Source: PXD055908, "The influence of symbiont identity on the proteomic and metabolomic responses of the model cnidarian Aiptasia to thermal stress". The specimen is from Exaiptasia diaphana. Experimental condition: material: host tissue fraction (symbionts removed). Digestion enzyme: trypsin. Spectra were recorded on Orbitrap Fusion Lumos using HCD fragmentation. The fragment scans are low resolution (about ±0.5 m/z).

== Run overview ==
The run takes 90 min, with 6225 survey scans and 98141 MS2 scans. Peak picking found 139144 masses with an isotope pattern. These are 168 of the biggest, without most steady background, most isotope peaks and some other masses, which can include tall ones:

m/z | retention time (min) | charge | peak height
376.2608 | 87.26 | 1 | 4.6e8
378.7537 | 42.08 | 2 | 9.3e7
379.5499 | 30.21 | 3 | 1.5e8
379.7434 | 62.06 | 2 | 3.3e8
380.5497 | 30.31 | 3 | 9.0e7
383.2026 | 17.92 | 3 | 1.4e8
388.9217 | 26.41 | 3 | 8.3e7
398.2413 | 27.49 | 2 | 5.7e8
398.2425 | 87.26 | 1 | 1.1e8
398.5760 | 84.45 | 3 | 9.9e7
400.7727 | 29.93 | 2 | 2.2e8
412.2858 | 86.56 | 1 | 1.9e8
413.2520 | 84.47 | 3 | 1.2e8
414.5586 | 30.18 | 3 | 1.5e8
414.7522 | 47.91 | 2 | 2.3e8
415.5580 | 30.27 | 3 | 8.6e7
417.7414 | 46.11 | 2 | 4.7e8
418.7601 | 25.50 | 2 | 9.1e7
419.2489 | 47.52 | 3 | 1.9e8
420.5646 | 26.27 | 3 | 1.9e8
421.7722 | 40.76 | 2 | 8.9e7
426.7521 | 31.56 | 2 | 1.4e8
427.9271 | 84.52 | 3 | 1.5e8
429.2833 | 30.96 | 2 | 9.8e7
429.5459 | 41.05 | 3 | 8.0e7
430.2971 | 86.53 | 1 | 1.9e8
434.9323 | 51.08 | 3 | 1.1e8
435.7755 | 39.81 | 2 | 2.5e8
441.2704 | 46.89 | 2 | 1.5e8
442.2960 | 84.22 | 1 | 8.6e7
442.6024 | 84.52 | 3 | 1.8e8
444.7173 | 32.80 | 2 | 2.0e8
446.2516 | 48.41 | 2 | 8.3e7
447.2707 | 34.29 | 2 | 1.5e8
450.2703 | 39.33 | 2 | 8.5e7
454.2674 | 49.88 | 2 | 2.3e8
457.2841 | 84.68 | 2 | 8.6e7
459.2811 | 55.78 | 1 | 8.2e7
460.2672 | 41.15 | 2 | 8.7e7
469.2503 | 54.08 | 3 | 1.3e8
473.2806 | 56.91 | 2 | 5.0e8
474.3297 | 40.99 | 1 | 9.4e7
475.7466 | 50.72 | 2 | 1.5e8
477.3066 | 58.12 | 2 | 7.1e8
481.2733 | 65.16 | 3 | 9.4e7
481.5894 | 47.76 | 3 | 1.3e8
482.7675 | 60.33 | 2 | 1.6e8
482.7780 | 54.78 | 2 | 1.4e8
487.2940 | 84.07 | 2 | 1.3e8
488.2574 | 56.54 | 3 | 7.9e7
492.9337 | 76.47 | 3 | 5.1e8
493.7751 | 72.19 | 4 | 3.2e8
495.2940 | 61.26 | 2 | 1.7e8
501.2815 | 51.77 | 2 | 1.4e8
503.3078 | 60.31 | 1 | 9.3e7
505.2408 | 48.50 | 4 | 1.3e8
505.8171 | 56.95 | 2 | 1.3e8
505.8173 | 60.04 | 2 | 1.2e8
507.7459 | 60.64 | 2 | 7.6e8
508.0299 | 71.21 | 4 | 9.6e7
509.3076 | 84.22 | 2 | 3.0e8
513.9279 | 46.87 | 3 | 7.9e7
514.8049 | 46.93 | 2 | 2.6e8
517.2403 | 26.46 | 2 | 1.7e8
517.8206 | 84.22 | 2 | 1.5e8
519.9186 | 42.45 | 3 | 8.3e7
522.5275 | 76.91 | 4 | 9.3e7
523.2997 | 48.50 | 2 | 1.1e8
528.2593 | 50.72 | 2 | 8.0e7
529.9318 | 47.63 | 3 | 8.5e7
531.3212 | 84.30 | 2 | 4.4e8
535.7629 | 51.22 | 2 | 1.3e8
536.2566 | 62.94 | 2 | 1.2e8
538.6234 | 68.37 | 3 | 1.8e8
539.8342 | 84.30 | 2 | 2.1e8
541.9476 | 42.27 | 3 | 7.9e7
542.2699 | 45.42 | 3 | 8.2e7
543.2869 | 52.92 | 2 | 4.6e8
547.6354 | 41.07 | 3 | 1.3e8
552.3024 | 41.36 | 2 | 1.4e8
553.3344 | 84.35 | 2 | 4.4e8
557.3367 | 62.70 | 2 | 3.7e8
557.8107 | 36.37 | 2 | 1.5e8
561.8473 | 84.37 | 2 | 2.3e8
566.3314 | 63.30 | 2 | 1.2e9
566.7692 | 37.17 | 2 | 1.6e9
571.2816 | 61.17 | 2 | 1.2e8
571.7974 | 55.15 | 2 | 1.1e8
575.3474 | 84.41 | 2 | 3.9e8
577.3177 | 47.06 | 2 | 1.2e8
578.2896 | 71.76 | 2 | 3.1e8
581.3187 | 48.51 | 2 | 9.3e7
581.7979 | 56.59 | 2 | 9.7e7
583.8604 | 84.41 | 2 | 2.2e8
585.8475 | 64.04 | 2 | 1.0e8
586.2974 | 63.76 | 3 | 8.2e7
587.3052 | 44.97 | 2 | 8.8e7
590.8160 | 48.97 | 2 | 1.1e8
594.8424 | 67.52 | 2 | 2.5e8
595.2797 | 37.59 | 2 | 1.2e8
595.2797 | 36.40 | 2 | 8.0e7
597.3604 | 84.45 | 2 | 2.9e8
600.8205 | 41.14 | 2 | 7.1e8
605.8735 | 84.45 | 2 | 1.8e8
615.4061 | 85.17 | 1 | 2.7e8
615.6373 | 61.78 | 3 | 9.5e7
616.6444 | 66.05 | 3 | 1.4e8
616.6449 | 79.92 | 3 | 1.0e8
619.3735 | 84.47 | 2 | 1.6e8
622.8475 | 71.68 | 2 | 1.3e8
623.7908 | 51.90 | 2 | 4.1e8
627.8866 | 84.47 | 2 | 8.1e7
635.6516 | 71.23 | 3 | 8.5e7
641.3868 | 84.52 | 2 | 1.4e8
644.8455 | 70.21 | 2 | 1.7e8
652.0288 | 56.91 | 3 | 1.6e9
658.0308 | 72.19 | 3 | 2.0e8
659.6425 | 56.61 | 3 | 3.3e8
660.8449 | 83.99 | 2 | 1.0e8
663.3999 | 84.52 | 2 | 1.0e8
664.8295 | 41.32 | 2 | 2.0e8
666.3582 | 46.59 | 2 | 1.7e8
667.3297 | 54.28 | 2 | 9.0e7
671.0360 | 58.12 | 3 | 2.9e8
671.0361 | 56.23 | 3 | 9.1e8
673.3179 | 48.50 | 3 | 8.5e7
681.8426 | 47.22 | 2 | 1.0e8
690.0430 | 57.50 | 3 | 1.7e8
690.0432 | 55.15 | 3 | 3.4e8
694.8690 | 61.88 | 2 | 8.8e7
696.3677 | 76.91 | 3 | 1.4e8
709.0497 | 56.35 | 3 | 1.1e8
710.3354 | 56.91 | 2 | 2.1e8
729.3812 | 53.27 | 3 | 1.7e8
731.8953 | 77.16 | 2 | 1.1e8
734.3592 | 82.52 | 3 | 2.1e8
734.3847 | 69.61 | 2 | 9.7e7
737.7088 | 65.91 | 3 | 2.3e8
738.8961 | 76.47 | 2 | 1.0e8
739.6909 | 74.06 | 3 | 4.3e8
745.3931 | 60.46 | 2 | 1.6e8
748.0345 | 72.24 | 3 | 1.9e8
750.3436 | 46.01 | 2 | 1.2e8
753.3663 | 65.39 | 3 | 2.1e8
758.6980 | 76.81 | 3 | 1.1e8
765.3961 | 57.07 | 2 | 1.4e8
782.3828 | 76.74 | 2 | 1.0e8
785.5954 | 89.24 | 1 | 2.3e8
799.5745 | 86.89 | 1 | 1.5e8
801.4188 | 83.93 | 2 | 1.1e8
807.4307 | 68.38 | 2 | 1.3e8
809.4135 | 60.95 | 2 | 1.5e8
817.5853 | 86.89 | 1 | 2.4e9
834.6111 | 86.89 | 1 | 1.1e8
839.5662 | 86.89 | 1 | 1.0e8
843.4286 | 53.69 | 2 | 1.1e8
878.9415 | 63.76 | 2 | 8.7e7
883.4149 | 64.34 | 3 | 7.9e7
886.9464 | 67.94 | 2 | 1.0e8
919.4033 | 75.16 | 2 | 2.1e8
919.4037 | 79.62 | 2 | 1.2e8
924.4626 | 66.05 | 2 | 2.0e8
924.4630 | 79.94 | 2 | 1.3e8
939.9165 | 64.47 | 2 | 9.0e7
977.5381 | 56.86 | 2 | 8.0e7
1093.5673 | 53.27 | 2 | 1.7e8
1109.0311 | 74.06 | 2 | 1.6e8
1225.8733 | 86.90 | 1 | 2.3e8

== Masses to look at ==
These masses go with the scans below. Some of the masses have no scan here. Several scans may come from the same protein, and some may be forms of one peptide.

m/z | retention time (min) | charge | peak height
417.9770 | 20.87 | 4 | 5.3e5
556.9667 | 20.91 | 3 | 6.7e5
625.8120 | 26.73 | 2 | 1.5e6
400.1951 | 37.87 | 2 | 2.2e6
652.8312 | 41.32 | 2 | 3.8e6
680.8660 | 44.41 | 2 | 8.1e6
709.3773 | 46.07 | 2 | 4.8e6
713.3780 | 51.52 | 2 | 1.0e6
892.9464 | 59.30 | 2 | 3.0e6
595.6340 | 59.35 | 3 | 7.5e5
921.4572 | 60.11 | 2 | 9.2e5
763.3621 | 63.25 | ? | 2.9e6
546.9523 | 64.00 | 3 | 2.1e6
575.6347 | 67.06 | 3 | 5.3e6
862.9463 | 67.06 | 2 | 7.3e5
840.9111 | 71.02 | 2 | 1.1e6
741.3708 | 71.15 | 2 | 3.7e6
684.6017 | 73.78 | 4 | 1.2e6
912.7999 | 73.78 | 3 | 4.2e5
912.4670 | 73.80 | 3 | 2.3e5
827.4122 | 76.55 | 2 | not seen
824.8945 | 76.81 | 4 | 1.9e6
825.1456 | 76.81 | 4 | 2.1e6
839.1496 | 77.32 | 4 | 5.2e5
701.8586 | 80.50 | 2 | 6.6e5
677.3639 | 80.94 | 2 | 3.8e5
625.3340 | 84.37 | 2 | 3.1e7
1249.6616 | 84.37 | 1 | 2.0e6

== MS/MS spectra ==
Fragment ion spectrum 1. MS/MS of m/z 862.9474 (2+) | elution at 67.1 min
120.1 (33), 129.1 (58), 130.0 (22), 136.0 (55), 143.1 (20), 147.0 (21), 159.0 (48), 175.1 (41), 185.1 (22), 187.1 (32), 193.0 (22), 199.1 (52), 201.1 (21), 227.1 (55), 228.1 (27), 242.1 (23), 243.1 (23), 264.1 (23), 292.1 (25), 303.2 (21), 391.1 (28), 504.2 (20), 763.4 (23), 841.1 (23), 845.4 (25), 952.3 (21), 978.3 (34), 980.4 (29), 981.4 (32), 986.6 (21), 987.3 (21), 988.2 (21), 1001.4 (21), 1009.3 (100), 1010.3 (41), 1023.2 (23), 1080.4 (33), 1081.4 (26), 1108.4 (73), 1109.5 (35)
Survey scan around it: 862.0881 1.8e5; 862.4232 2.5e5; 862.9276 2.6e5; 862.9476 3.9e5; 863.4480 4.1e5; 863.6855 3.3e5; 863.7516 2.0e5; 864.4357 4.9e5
Sequence: LLLNYVGEEFEDRK (high, 90%)
Protein: glutathione transferase (A0A913XGQ9)
Fragment assignments: 120.1 [imm(F)], 129.1 [y1-H2O], 136.0 [imm(Y)], 147.0 [y1], 199.1 [a2], 227.1 [b2], 303.2 [y2], 952.3 [y7], 1009.3 [y8], 1010.3 [y8 isotope], 1108.4 [y9], 1109.5 [y9 isotope]

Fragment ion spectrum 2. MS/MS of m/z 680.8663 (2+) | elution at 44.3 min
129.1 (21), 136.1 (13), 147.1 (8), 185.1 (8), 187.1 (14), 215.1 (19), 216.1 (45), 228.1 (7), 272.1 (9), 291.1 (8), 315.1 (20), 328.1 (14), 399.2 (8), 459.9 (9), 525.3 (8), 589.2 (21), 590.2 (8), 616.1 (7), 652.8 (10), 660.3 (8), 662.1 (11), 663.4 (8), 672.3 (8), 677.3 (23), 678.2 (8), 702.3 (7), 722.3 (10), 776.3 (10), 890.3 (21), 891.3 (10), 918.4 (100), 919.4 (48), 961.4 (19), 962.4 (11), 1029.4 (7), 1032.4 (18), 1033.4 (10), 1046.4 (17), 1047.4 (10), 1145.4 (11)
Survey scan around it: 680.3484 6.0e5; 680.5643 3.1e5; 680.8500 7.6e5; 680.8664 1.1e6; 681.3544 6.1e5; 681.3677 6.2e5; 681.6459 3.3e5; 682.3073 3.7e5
Sequence: TNVQPVSYTVPR (high, 85%)
Protein: Coronin (A0A913Y1F7)
Fragment assignments: 136.1 [imm(Y)], 216.1 [b2], 272.1 [y2], 315.1 [b3], 459.9 [y8^2+], 722.3 [y6], 918.4 [y8], 919.4 [y8 isotope], 1029.4 [y9-NH3], 1046.4 [y9], 1047.4 [y9 isotope], 1145.4 [y10]

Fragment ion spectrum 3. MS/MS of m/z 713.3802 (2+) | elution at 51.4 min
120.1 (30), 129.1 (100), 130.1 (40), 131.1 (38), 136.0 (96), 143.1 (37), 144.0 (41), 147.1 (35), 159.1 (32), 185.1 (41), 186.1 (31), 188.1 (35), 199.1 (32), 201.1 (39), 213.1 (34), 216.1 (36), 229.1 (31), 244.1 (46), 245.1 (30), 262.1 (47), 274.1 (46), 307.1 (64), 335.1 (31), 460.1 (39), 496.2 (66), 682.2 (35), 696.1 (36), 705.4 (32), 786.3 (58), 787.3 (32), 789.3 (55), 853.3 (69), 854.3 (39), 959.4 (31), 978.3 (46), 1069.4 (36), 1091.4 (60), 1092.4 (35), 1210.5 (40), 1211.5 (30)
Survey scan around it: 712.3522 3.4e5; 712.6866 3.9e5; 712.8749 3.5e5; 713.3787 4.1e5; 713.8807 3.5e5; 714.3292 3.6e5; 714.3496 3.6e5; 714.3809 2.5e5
Sequence: no reliable match

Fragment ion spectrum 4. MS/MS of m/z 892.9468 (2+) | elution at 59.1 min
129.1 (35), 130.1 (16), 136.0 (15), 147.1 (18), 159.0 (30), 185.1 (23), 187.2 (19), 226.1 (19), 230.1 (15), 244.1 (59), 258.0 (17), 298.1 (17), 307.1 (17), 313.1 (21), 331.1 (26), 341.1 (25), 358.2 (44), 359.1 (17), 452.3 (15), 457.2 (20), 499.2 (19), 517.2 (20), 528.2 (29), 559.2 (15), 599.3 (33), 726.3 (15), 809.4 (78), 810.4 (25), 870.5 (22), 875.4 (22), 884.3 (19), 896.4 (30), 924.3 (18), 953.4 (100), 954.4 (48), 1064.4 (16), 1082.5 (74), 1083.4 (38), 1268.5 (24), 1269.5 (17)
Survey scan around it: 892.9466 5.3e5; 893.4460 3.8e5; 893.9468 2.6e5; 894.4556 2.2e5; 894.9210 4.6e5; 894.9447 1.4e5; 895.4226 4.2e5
Sequence: VSENSWEGSPIAAVNPK (very high, 99%)
Protein: Coronin (A0A913Y1F7)
Fragment assignments: 129.1 [y1-H2O], 147.1 [y1], 187.2 [b2], 226.1 [y2-H2O], 244.1 [y2], 298.1 [b3-H2O], 341.1 [y3-NH3], 358.2 [y3], 457.2 [y4], 499.2 [b5-H2O], 517.2 [b5], 528.2 [y5], 599.3 [y6], 726.3 [y14-H2O^2+], 809.4 [y8], 810.4 [y8 isotope], 896.4 [y9], 953.4 [y10], 954.4 [y10 isotope], 1082.5 [y11], 1083.4 [y11 isotope], 1268.5 [y12], 1269.5 [y12 isotope]

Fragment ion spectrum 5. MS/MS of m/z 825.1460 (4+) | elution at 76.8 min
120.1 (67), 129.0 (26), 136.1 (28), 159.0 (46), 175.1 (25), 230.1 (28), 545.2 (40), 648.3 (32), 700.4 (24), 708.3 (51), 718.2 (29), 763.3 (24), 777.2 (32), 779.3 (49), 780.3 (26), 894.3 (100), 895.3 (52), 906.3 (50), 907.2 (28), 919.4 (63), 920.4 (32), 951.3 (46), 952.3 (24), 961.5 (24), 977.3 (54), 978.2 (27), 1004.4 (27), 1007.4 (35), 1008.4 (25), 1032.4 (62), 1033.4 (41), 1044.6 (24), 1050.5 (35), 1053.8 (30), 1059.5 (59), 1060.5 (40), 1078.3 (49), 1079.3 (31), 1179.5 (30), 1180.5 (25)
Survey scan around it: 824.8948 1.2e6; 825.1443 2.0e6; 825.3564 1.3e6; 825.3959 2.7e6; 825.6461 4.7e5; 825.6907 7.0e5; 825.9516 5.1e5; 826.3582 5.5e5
Sequence: KSELFQADIFPDTKGDEPSLTAEEWEEGK picked at isotope +1 (high, 90%)
Protein: Coronin (A0A913Y1F7)
Fragment assignments: 120.1 [imm(F)], 129.0 [y1-H2O], 159.0 [imm(W)], 230.1 [b4^2+], 648.3 [y5], 777.2 [y6], 906.3 [y7], 907.2 [y7 isotope], 919.4 [b8], 920.4 [b8 isotope], 961.5 [b17^2+], 977.3 [y8], 978.2 [y8 isotope], 1004.4 [a9], 1032.4 [b9], 1033.4 [b9 isotope], 1044.6 [b19-H2O^2+], 1053.8 [b19^2+], 1059.5 [y19^2+], 1078.3 [y9], 1079.3 [y9 isotope], 1179.5 [b10], 1180.5 [b10 isotope]

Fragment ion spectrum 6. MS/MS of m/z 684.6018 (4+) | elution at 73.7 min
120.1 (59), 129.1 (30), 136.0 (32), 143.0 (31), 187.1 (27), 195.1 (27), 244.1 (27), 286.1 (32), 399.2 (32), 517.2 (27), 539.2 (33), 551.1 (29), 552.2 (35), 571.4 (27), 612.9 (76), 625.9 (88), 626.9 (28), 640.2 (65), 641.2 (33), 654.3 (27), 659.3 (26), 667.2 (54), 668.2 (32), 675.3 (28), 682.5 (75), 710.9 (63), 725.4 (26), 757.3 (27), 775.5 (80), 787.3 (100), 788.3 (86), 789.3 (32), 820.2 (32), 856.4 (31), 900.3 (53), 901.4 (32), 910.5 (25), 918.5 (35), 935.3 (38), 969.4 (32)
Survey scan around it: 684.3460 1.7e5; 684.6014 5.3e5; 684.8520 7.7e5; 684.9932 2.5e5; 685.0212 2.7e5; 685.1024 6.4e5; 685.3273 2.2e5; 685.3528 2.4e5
Sequence: GHEGGKPQQIAFLGETNALFTTGFSK (high, 90%)
Protein: Coronin (A0A913Y1F7)
Fragment assignments: 120.1 [imm(F)], 129.1 [y1-H2O], 195.1 [b2], 517.2 [b10^2+ or b15^3+], 539.2 [y5], 551.1 [b16^3+], 552.2 [b11^2+], 612.9 [b18^3+], 625.9 [b12^2+], 640.2 [y6], 641.2 [y6 isotope], 682.5 [b13^2+], 710.9 [b14^2+], 775.5 [b15^2+], 787.3 [y7], 900.3 [y8], 901.4 [y8 isotope], 918.5 [b18^2+]

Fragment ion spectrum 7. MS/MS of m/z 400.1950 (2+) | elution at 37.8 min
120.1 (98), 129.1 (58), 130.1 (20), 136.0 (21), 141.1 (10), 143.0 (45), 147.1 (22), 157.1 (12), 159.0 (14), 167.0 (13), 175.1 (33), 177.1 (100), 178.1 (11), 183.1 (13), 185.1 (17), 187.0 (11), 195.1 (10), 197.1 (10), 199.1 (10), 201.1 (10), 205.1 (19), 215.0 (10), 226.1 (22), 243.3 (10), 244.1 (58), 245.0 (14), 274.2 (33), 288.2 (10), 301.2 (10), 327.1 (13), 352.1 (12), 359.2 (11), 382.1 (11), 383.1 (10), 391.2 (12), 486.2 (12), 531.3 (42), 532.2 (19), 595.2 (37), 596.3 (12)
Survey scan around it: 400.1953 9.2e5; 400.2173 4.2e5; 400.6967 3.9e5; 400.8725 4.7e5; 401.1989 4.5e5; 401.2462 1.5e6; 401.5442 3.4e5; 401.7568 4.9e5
Sequence: GFGFM(ox)PK (high, 95%)
Protein: Coronin (A0A913Y1F7)
Fragment assignments: 120.1 [imm(F)], 129.1 [y1-H2O], 147.1 [y1], 177.1 [a2], 187.0 [b2-H2O], 205.1 [b2], 226.1 [y2-H2O], 244.1 [y2], 391.2 [y3], 595.2 [y5], 596.3 [y5 isotope]

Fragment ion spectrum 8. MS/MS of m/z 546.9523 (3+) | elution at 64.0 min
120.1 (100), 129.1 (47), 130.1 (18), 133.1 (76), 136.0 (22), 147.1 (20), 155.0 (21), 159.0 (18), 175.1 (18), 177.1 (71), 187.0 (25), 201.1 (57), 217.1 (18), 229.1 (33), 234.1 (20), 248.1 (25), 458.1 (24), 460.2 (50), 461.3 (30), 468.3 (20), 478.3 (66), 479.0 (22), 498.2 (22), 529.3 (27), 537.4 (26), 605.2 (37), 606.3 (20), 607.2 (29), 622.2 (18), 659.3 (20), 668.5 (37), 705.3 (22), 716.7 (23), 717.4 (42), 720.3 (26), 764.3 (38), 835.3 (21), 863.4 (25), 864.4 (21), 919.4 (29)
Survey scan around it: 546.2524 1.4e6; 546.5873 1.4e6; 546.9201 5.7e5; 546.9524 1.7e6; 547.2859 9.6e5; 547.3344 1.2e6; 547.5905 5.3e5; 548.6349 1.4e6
Sequence: KSELFQADIFPDTK (very high, 99%)
Protein: Coronin (A0A913Y1F7)
Fragment assignments: 120.1 [imm(F)], 129.1 [y1-H2O], 147.1 [y1], 248.1 [y2], 458.1 [b4], 460.2 [y4], 605.2 [b5], 607.2 [y5], 720.3 [y6], 835.3 [y7], 919.4 [b8]

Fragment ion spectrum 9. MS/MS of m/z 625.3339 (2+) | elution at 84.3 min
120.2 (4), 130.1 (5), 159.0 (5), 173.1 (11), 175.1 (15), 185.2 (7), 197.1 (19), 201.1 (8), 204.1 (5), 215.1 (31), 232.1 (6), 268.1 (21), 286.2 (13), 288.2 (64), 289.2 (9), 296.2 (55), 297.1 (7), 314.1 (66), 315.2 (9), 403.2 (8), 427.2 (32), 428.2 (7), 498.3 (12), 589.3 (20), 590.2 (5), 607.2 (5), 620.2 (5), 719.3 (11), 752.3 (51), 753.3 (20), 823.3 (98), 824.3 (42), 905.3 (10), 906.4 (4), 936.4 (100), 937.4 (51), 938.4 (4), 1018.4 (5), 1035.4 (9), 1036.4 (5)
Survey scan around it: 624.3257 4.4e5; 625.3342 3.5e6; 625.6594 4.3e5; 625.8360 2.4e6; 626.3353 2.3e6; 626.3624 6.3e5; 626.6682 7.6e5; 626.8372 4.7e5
Sequence: (ac)-ATVLAYWDIR (very high, 99%)
Protein: glutathione transferase (A0A913XGQ9)
Fragment assignments: 159.0 [imm(W)], 175.1 [y1], 197.1 [b2-H2O], 215.1 [b2], 286.2 [a3], 288.2 [y2], 296.2 [b3-H2O], 314.1 [b3], 403.2 [y3], 427.2 [b4], 428.2 [b4 isotope], 498.3 [b5], 589.3 [y4], 590.2 [y4 isotope], 752.3 [y5], 753.3 [y5 isotope], 823.3 [y6], 824.3 [y6 isotope], 936.4 [y7], 937.4 [y7 isotope], 1018.4 [y8-NH3], 1035.4 [y8], 1036.4 [y8 isotope]

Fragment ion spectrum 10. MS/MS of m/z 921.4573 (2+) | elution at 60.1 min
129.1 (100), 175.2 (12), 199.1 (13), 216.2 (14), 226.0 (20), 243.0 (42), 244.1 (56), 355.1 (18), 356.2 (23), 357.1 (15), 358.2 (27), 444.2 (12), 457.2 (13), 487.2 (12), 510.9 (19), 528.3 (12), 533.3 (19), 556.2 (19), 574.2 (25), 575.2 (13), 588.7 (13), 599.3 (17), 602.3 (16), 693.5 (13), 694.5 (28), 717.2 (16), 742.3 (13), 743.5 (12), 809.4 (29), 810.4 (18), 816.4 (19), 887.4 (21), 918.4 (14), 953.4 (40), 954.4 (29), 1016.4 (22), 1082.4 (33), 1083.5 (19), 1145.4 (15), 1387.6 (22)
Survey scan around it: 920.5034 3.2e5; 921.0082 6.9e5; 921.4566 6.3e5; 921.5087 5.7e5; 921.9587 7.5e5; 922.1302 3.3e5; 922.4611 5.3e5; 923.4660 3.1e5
Sequence: (cam)-VSENSWEGSPIAAVNPK (low, 50%) / VSE(cam)NSWEGSPIAAVNPK (very low, 20%)
The doubt is over which residue is modified.
Protein: Coronin (A0A913Y1F7), if the peptide is right
Fragment assignments, assuming the first: 129.1 [a1], 216.2 [a2], 226.0 [b2-H2O], 244.1 [y2 or b2], 355.1 [b3-H2O], 358.2 [y3], 457.2 [y4], 487.2 [b4], 528.3 [y5], 556.2 [b5-H2O], 574.2 [b5], 599.3 [y6], 742.3 [b6-H2O], 809.4 [y8], 810.4 [y8 isotope], 953.4 [y10], 954.4 [y10 isotope], 1016.4 [b9-NH3], 1082.4 [y11], 1083.5 [y11 isotope]

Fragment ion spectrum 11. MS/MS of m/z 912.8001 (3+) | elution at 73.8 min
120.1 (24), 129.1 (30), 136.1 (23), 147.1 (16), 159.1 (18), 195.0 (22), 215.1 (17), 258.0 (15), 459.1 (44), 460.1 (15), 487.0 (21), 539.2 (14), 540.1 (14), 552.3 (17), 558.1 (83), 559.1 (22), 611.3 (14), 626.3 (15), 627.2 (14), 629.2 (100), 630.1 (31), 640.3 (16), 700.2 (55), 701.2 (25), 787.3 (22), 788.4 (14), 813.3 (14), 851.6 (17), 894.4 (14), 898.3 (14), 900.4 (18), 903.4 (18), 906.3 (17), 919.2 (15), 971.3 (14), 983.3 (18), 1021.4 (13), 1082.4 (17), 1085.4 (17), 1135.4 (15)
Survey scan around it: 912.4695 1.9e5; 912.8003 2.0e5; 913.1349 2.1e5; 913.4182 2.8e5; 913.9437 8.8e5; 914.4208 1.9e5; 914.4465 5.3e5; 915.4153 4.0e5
Sequence: GHEGGKPQQIAFLGETNALFTTGFSK picked at isotope +1 (high, 90%)
Protein: Coronin (A0A913Y1F7)
Fragment assignments: 120.1 [imm(F)], 129.1 [y1-H2O], 147.1 [y1], 195.0 [b2], 539.2 [y5], 552.3 [b11^2+], 626.3 [b12^2+], 640.3 [y6], 787.3 [y7], 788.4 [y7 isotope], 900.4 [y8], 971.3 [y9], 1085.4 [y10 or y20^2+]

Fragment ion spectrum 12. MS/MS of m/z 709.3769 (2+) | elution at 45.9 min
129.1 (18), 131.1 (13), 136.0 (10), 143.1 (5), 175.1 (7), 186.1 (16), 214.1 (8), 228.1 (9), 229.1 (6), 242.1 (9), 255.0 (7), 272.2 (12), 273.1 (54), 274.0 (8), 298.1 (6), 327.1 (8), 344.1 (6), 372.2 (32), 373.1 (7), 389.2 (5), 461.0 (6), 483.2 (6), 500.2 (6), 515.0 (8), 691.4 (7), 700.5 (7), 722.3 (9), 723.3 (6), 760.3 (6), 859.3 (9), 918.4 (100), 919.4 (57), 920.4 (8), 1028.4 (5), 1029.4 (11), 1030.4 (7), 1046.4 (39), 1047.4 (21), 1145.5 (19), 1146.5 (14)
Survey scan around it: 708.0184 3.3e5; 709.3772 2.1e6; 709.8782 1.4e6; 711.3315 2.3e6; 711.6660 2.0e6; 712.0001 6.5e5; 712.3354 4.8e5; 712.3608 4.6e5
Against scan 2, this peptide measures about 57.02 Da heavier. The peaks in common include that scan's y2, y6, y8, y9 and y10. Shifted by that mass: that scan's b2 to 273.1, b3 to 372.2.
Sequence: (cam)-TNVQPVSYTVPR (low, 60%)
Protein: Coronin (A0A913Y1F7), if the peptide is right
Fragment assignments: 131.1 [a1], 136.0 [imm(Y)], 175.1 [y1], 272.2 [y2], 273.1 [b2], 344.1 [a3], 372.2 [b3], 373.1 [b3 isotope], 483.2 [b4-NH3], 500.2 [b4], 700.5 [p-H2O^2+], 722.3 [y6], 723.3 [y6 isotope], 918.4 [y8], 919.4 [y8 isotope], 1028.4 [y9-H2O], 1029.4 [b9-H2O], 1046.4 [y9], 1145.5 [y10]

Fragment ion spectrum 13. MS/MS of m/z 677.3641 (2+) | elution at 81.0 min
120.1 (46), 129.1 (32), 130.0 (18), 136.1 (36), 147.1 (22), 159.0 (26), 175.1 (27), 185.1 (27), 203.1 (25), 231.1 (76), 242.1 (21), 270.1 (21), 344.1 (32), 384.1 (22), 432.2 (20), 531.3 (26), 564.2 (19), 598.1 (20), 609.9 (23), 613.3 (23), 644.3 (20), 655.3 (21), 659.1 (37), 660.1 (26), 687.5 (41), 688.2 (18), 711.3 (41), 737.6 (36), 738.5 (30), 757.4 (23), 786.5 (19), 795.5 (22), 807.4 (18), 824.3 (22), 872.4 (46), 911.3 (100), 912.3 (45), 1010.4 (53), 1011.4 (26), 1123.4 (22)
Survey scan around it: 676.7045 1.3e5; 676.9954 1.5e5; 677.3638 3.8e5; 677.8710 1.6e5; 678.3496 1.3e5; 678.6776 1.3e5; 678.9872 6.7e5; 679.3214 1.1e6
Sequence: TEIVSLFNGFAR (very high, 99%)
Protein: Uncharacterized protein (A0A913WQK7)
Fragment assignments: 120.1 [imm(F)], 175.1 [y1], 203.1 [a2], 231.1 [b2], 344.1 [b3], 432.2 [y4-H2O], 564.2 [y5], 711.3 [y6], 807.4 [y7-NH3], 824.3 [y7], 911.3 [y8], 912.3 [y8 isotope], 1010.4 [y9], 1011.4 [y9 isotope], 1123.4 [y10]

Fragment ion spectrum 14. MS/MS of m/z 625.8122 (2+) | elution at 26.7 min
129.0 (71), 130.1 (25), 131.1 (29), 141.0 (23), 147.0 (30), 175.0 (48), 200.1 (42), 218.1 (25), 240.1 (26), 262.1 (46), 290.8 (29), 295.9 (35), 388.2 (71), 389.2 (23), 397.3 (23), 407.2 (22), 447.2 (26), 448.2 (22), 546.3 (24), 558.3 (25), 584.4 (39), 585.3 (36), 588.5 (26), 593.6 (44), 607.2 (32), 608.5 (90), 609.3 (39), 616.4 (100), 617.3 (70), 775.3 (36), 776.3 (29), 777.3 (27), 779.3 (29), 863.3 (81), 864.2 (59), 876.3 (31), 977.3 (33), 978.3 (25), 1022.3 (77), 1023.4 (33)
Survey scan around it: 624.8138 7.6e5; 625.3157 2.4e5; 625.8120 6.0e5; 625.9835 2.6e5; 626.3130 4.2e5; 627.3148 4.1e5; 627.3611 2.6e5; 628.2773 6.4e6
Sequence: RE(cam)EIYDNVR (very low, 15%) / REE(cam)IYDNVR (very low, 15%)
The doubt is over which residue is modified.
Protein: Coronin (A0A913Y1F7), if the peptide is right
Fragment assignments, assuming the first: 129.0 [a1], 175.0 [y1], 388.2 [y3], 389.2 [y3 isotope], 616.4 [p-H2O^2+], 779.3 [y6], 863.3 [b6], 977.3 [b7], 978.3 [b7 isotope]

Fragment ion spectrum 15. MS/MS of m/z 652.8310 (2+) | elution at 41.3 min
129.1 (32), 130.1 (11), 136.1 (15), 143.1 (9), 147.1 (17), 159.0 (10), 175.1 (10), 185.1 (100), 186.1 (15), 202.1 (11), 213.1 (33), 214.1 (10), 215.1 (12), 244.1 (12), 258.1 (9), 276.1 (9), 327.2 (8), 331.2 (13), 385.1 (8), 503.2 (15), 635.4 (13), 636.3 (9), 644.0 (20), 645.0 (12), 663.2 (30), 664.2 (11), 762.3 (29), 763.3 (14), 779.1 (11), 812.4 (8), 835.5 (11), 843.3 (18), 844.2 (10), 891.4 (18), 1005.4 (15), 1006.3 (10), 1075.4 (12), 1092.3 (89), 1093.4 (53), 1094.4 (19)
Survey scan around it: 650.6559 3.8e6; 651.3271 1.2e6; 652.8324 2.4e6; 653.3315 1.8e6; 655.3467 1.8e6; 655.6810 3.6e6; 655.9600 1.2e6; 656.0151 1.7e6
Sequence: LVSNEVC(cam)NLEK (very high, 99%)
Protein: Peptidase S1 domain-containing protein (A0A913Y8P0)
Fragment assignments: 129.1 [y1-H2O], 147.1 [y1], 185.1 [a2], 213.1 [b2], 258.1 [y2-H2O], 276.1 [y2], 503.2 [y4], 644.0 [p-H2O^2+], 663.2 [y5], 664.2 [y5 isotope], 762.3 [y6], 763.3 [y6 isotope], 891.4 [y7], 1005.4 [y8], 1006.3 [y8 isotope], 1075.4 [y9-NH3], 1092.3 [y9], 1093.4 [y9 isotope]

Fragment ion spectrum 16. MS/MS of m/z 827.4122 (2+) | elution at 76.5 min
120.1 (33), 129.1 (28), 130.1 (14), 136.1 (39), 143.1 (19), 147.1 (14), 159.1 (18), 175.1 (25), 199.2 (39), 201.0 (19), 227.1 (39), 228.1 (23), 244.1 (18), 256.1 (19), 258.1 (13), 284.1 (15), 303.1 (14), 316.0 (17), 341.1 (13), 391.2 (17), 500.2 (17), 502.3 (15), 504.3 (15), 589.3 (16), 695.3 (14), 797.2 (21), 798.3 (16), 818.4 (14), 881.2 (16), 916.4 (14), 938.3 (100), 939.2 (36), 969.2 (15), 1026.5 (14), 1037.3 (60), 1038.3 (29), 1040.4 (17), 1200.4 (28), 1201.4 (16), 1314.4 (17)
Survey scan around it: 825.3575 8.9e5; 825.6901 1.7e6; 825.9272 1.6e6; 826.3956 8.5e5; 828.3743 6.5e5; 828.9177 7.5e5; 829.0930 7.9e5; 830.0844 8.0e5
Relative to scan 1, this peptide measures about 71.07 Da lighter. Recurring here: that scan's b2. Shifted by that mass: scan 1's y7 to 881.2 (y6 here), y8 to 938.3 (y7 here), y9 to 1037.3 (y8 here).
Sequence: LLLNYVGE(cam)EFEDR (moderate, 65%)
Protein: glutathione transferase (A0A913XGQ9), if the peptide is right
Fragment assignments: 120.1 [imm(F)], 136.1 [imm(Y)], 175.1 [y1], 199.2 [a2], 227.1 [b2], 589.3 [a5], 695.3 [y5], 818.4 [p-H2O^2+], 881.2 [y6], 938.3 [y7], 939.2 [y7 isotope], 1037.3 [y8], 1038.3 [y8 isotope], 1200.4 [y9], 1201.4 [y9 isotope], 1314.4 [y10]

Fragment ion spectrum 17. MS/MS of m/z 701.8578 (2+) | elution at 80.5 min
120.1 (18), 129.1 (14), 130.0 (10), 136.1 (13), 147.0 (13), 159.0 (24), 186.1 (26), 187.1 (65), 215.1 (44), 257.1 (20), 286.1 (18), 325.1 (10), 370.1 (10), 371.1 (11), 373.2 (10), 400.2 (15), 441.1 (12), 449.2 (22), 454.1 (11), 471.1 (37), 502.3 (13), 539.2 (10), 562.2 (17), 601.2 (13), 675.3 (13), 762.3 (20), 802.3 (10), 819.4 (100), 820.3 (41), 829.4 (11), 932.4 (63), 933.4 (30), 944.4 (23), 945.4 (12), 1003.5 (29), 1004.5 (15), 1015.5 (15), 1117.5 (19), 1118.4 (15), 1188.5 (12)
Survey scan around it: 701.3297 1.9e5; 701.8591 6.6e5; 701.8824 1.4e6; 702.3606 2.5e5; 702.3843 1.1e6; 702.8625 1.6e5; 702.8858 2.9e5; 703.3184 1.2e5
Sequence: DASNADDLVELLK (very high, 99%)
Protein: Uncharacterized protein (A0A913XIF3)
Fragment assignments: 129.1 [y1-H2O], 147.0 [y1], 159.0 [a2], 187.1 [b2], 370.1 [b4-H2O], 371.1 [b4-NH3], 373.2 [y3], 441.1 [b5-H2O], 502.3 [y4], 601.2 [y5], 802.3 [b8], 829.4 [y7], 944.4 [y8], 945.4 [y8 isotope], 1015.5 [y9]

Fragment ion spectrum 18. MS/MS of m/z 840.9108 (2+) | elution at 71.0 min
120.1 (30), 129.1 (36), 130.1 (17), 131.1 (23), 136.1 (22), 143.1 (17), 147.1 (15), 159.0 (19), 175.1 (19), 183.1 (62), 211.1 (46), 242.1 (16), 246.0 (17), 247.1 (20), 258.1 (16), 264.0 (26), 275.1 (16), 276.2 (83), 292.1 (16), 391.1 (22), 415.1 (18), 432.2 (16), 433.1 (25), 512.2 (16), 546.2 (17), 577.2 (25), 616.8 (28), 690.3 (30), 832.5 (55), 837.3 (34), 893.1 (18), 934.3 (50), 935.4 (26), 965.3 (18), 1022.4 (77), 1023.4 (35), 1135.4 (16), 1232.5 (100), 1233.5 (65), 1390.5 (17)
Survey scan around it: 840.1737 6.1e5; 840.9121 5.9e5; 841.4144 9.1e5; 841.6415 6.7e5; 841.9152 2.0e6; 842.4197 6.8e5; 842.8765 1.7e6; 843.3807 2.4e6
Sequence: PLFSNSTPFDADIEK (high, 90%)
Protein: Class E vacuolar protein-sorting machinery protein HSE1 (A0A913WVP0)
Fragment assignments: 120.1 [imm(F)], 129.1 [y1-H2O], 147.1 [y1], 183.1 [a2], 211.1 [b2], 258.1 [y2-H2O], 276.2 [y2], 690.3 [y6], 837.3 [y7], 934.3 [y8], 935.4 [y8 isotope]

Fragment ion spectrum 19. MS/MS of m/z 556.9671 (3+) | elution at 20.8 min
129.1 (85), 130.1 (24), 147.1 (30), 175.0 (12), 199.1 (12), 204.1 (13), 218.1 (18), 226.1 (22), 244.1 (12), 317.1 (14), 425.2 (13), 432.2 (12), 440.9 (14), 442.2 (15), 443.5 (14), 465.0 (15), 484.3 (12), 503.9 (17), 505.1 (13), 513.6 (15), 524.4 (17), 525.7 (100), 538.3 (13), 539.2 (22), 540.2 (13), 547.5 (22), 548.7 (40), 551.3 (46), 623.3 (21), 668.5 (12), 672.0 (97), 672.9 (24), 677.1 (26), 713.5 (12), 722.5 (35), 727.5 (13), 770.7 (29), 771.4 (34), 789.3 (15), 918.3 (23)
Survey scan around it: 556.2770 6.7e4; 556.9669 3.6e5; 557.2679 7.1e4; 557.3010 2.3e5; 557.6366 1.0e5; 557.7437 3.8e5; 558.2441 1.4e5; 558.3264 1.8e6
Sequence: KPTPGAAKEEEVDVAK (very high, 99%)
Protein: Coronin (A0A913Y1F7)
Fragment assignments: 129.1 [y1-H2O], 147.1 [y1], 218.1 [y2], 226.1 [b2], 317.1 [y3], 432.2 [y4], 440.9 [b9^2+], 551.3 [p-H2O^3+], 623.3 [b7 or y12^2+], 672.0 [y13^2+], 677.1 [b13^2+], 722.5 [y14^2+], 789.3 [y7], 918.3 [y8]

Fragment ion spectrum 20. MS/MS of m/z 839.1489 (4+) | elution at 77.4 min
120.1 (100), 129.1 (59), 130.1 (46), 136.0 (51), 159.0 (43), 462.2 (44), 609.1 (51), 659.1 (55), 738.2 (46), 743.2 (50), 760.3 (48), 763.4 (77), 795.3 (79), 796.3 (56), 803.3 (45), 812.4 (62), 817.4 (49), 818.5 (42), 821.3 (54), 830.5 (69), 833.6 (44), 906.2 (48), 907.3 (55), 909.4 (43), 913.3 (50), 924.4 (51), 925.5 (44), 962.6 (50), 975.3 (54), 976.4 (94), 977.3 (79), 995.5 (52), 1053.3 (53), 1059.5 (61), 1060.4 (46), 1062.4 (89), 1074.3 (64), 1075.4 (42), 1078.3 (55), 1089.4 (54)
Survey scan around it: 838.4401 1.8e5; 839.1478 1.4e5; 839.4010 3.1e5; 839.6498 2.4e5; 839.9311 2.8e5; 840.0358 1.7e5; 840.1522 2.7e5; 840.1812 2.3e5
Sequence: KSE(cam)LFQADIFPDTKGDEPSLTAEEWEEGK (very low, 15%) / KSELFQAD(cam)IFPDTKGDEPSLTAEEWEEGK (very low, 15%)
The doubt is over which residue is modified.
Protein: Coronin (A0A913Y1F7), if the peptide is right
Fragment assignments, assuming the first: 120.1 [imm(F)], 129.1 [y1-H2O], 159.0 [imm(W)], 462.2 [y4], 906.2 [y7], 976.4 [b8], 1059.5 [y19^2+], 1078.3 [y9], 1089.4 [b9]

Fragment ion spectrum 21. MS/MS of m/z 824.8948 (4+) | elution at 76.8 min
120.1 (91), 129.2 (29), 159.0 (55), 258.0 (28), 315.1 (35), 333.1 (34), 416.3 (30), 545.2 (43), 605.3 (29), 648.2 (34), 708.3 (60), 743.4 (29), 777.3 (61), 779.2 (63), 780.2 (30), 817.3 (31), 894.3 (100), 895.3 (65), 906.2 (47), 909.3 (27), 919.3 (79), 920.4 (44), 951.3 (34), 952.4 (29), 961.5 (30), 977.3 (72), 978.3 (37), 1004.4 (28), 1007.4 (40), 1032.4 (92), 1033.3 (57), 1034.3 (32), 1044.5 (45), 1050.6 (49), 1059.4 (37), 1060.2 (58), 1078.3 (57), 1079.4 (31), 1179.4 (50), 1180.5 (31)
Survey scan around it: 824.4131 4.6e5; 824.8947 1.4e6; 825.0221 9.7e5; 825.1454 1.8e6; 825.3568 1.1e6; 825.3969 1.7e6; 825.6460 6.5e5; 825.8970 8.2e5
Sequence: KSELFQADIFPDTKGDEPSLTAEEWEEGK (high, 90%)
Protein: Coronin (A0A913Y1F7)
Fragment assignments: 120.1 [imm(F)], 159.0 [imm(W)], 333.1 [y3], 605.3 [b5], 648.2 [y5], 777.3 [y6], 906.2 [y7], 919.3 [b8], 920.4 [b8 isotope], 961.5 [b17^2+], 977.3 [y8], 978.3 [y8 isotope], 1004.4 [a9], 1032.4 [b9], 1033.3 [b9 isotope], 1059.4 [y19^2+], 1078.3 [y9], 1079.4 [y9 isotope], 1179.4 [b10], 1180.5 [b10 isotope]

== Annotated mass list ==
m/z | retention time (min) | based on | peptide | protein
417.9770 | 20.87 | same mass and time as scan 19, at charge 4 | KPTPGAAKEEEVDVAK | Coronin (A0A913Y1F7)
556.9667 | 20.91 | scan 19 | KPTPGAAKEEEVDVAK | Coronin (A0A913Y1F7)
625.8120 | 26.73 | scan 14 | RE(cam)EIYDNVR (only a guess) | Coronin (A0A913Y1F7), if the peptide is right
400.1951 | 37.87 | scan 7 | GFGFM(ox)PK | Coronin (A0A913Y1F7)
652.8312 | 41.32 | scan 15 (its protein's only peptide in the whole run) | LVSNEVC(cam)NLEK | Peptidase S1 domain-containing protein (A0A913Y8P0) (rests on one peptide)
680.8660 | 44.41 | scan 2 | TNVQPVSYTVPR | Coronin (A0A913Y1F7)
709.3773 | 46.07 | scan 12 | (cam)-TNVQPVSYTVPR (uncertain) | Coronin (A0A913Y1F7), if the peptide is right
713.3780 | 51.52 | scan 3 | unassigned | -
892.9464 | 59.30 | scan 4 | VSENSWEGSPIAAVNPK | Coronin (A0A913Y1F7)
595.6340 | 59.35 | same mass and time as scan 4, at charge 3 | VSENSWEGSPIAAVNPK | Coronin (A0A913Y1F7)
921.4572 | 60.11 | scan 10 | (cam)-VSENSWEGSPIAAVNPK (only a guess) | Coronin (A0A913Y1F7), if the peptide is right
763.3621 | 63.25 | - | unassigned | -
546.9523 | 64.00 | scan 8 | KSELFQADIFPDTK | Coronin (A0A913Y1F7)
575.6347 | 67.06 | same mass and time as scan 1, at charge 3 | LLLNYVGEEFEDRK | glutathione transferase (A0A913XGQ9)
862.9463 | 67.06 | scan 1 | LLLNYVGEEFEDRK | glutathione transferase (A0A913XGQ9)
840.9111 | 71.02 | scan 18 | PLFSNSTPFDADIEK | Class E vacuolar protein-sorting machinery protein HSE1 (A0A913WVP0)
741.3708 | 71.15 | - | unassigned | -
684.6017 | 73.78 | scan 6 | GHEGGKPQQIAFLGETNALFTTGFSK | Coronin (A0A913Y1F7)
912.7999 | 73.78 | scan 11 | GHEGGKPQQIAFLGETNALFTTGFSK picked at isotope +1 | Coronin (A0A913Y1F7)
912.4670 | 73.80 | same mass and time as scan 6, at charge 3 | GHEGGKPQQIAFLGETNALFTTGFSK | Coronin (A0A913Y1F7)
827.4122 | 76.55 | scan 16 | LLLNYVGE(cam)EFEDR (uncertain) | glutathione transferase (A0A913XGQ9), if the peptide is right
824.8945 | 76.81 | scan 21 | KSELFQADIFPDTKGDEPSLTAEEWEEGK | Coronin (A0A913Y1F7)
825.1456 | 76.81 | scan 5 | KSELFQADIFPDTKGDEPSLTAEEWEEGK picked at isotope +1 | Coronin (A0A913Y1F7)
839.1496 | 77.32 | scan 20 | KSE(cam)LFQADIFPDTKGDEPSLTAEEWEEGK (only a guess) | Coronin (A0A913Y1F7), if the peptide is right
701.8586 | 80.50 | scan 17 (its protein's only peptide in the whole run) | DASNADDLVELLK | Uncharacterized protein (A0A913XIF3) (rests on one peptide)
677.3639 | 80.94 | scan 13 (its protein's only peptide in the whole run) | TEIVSLFNGFAR | Uncharacterized protein (A0A913WQK7) (rests on one peptide)
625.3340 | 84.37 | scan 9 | (ac)-ATVLAYWDIR | glutathione transferase (A0A913XGQ9)
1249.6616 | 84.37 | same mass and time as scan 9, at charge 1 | (ac)-ATVLAYWDIR | glutathione transferase (A0A913XGQ9)

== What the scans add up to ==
- Scans 1 and 9: 2 peptides of glutathione transferase (A0A913XGQ9). These scans cover residues 2-11 and 19-32 of its 122 residues. Scan 16 may belong here too.
- Scans 2, 4, 5, 6, 7, 8, 11, 19 and 21: 7 peptides of Coronin (A0A913Y1F7). These scans cover residues 29-45, 214-239, 319-325, 344-384 and 425-440 of its 484 residues. Scans 10, 12, 14 and 20 may belong here too.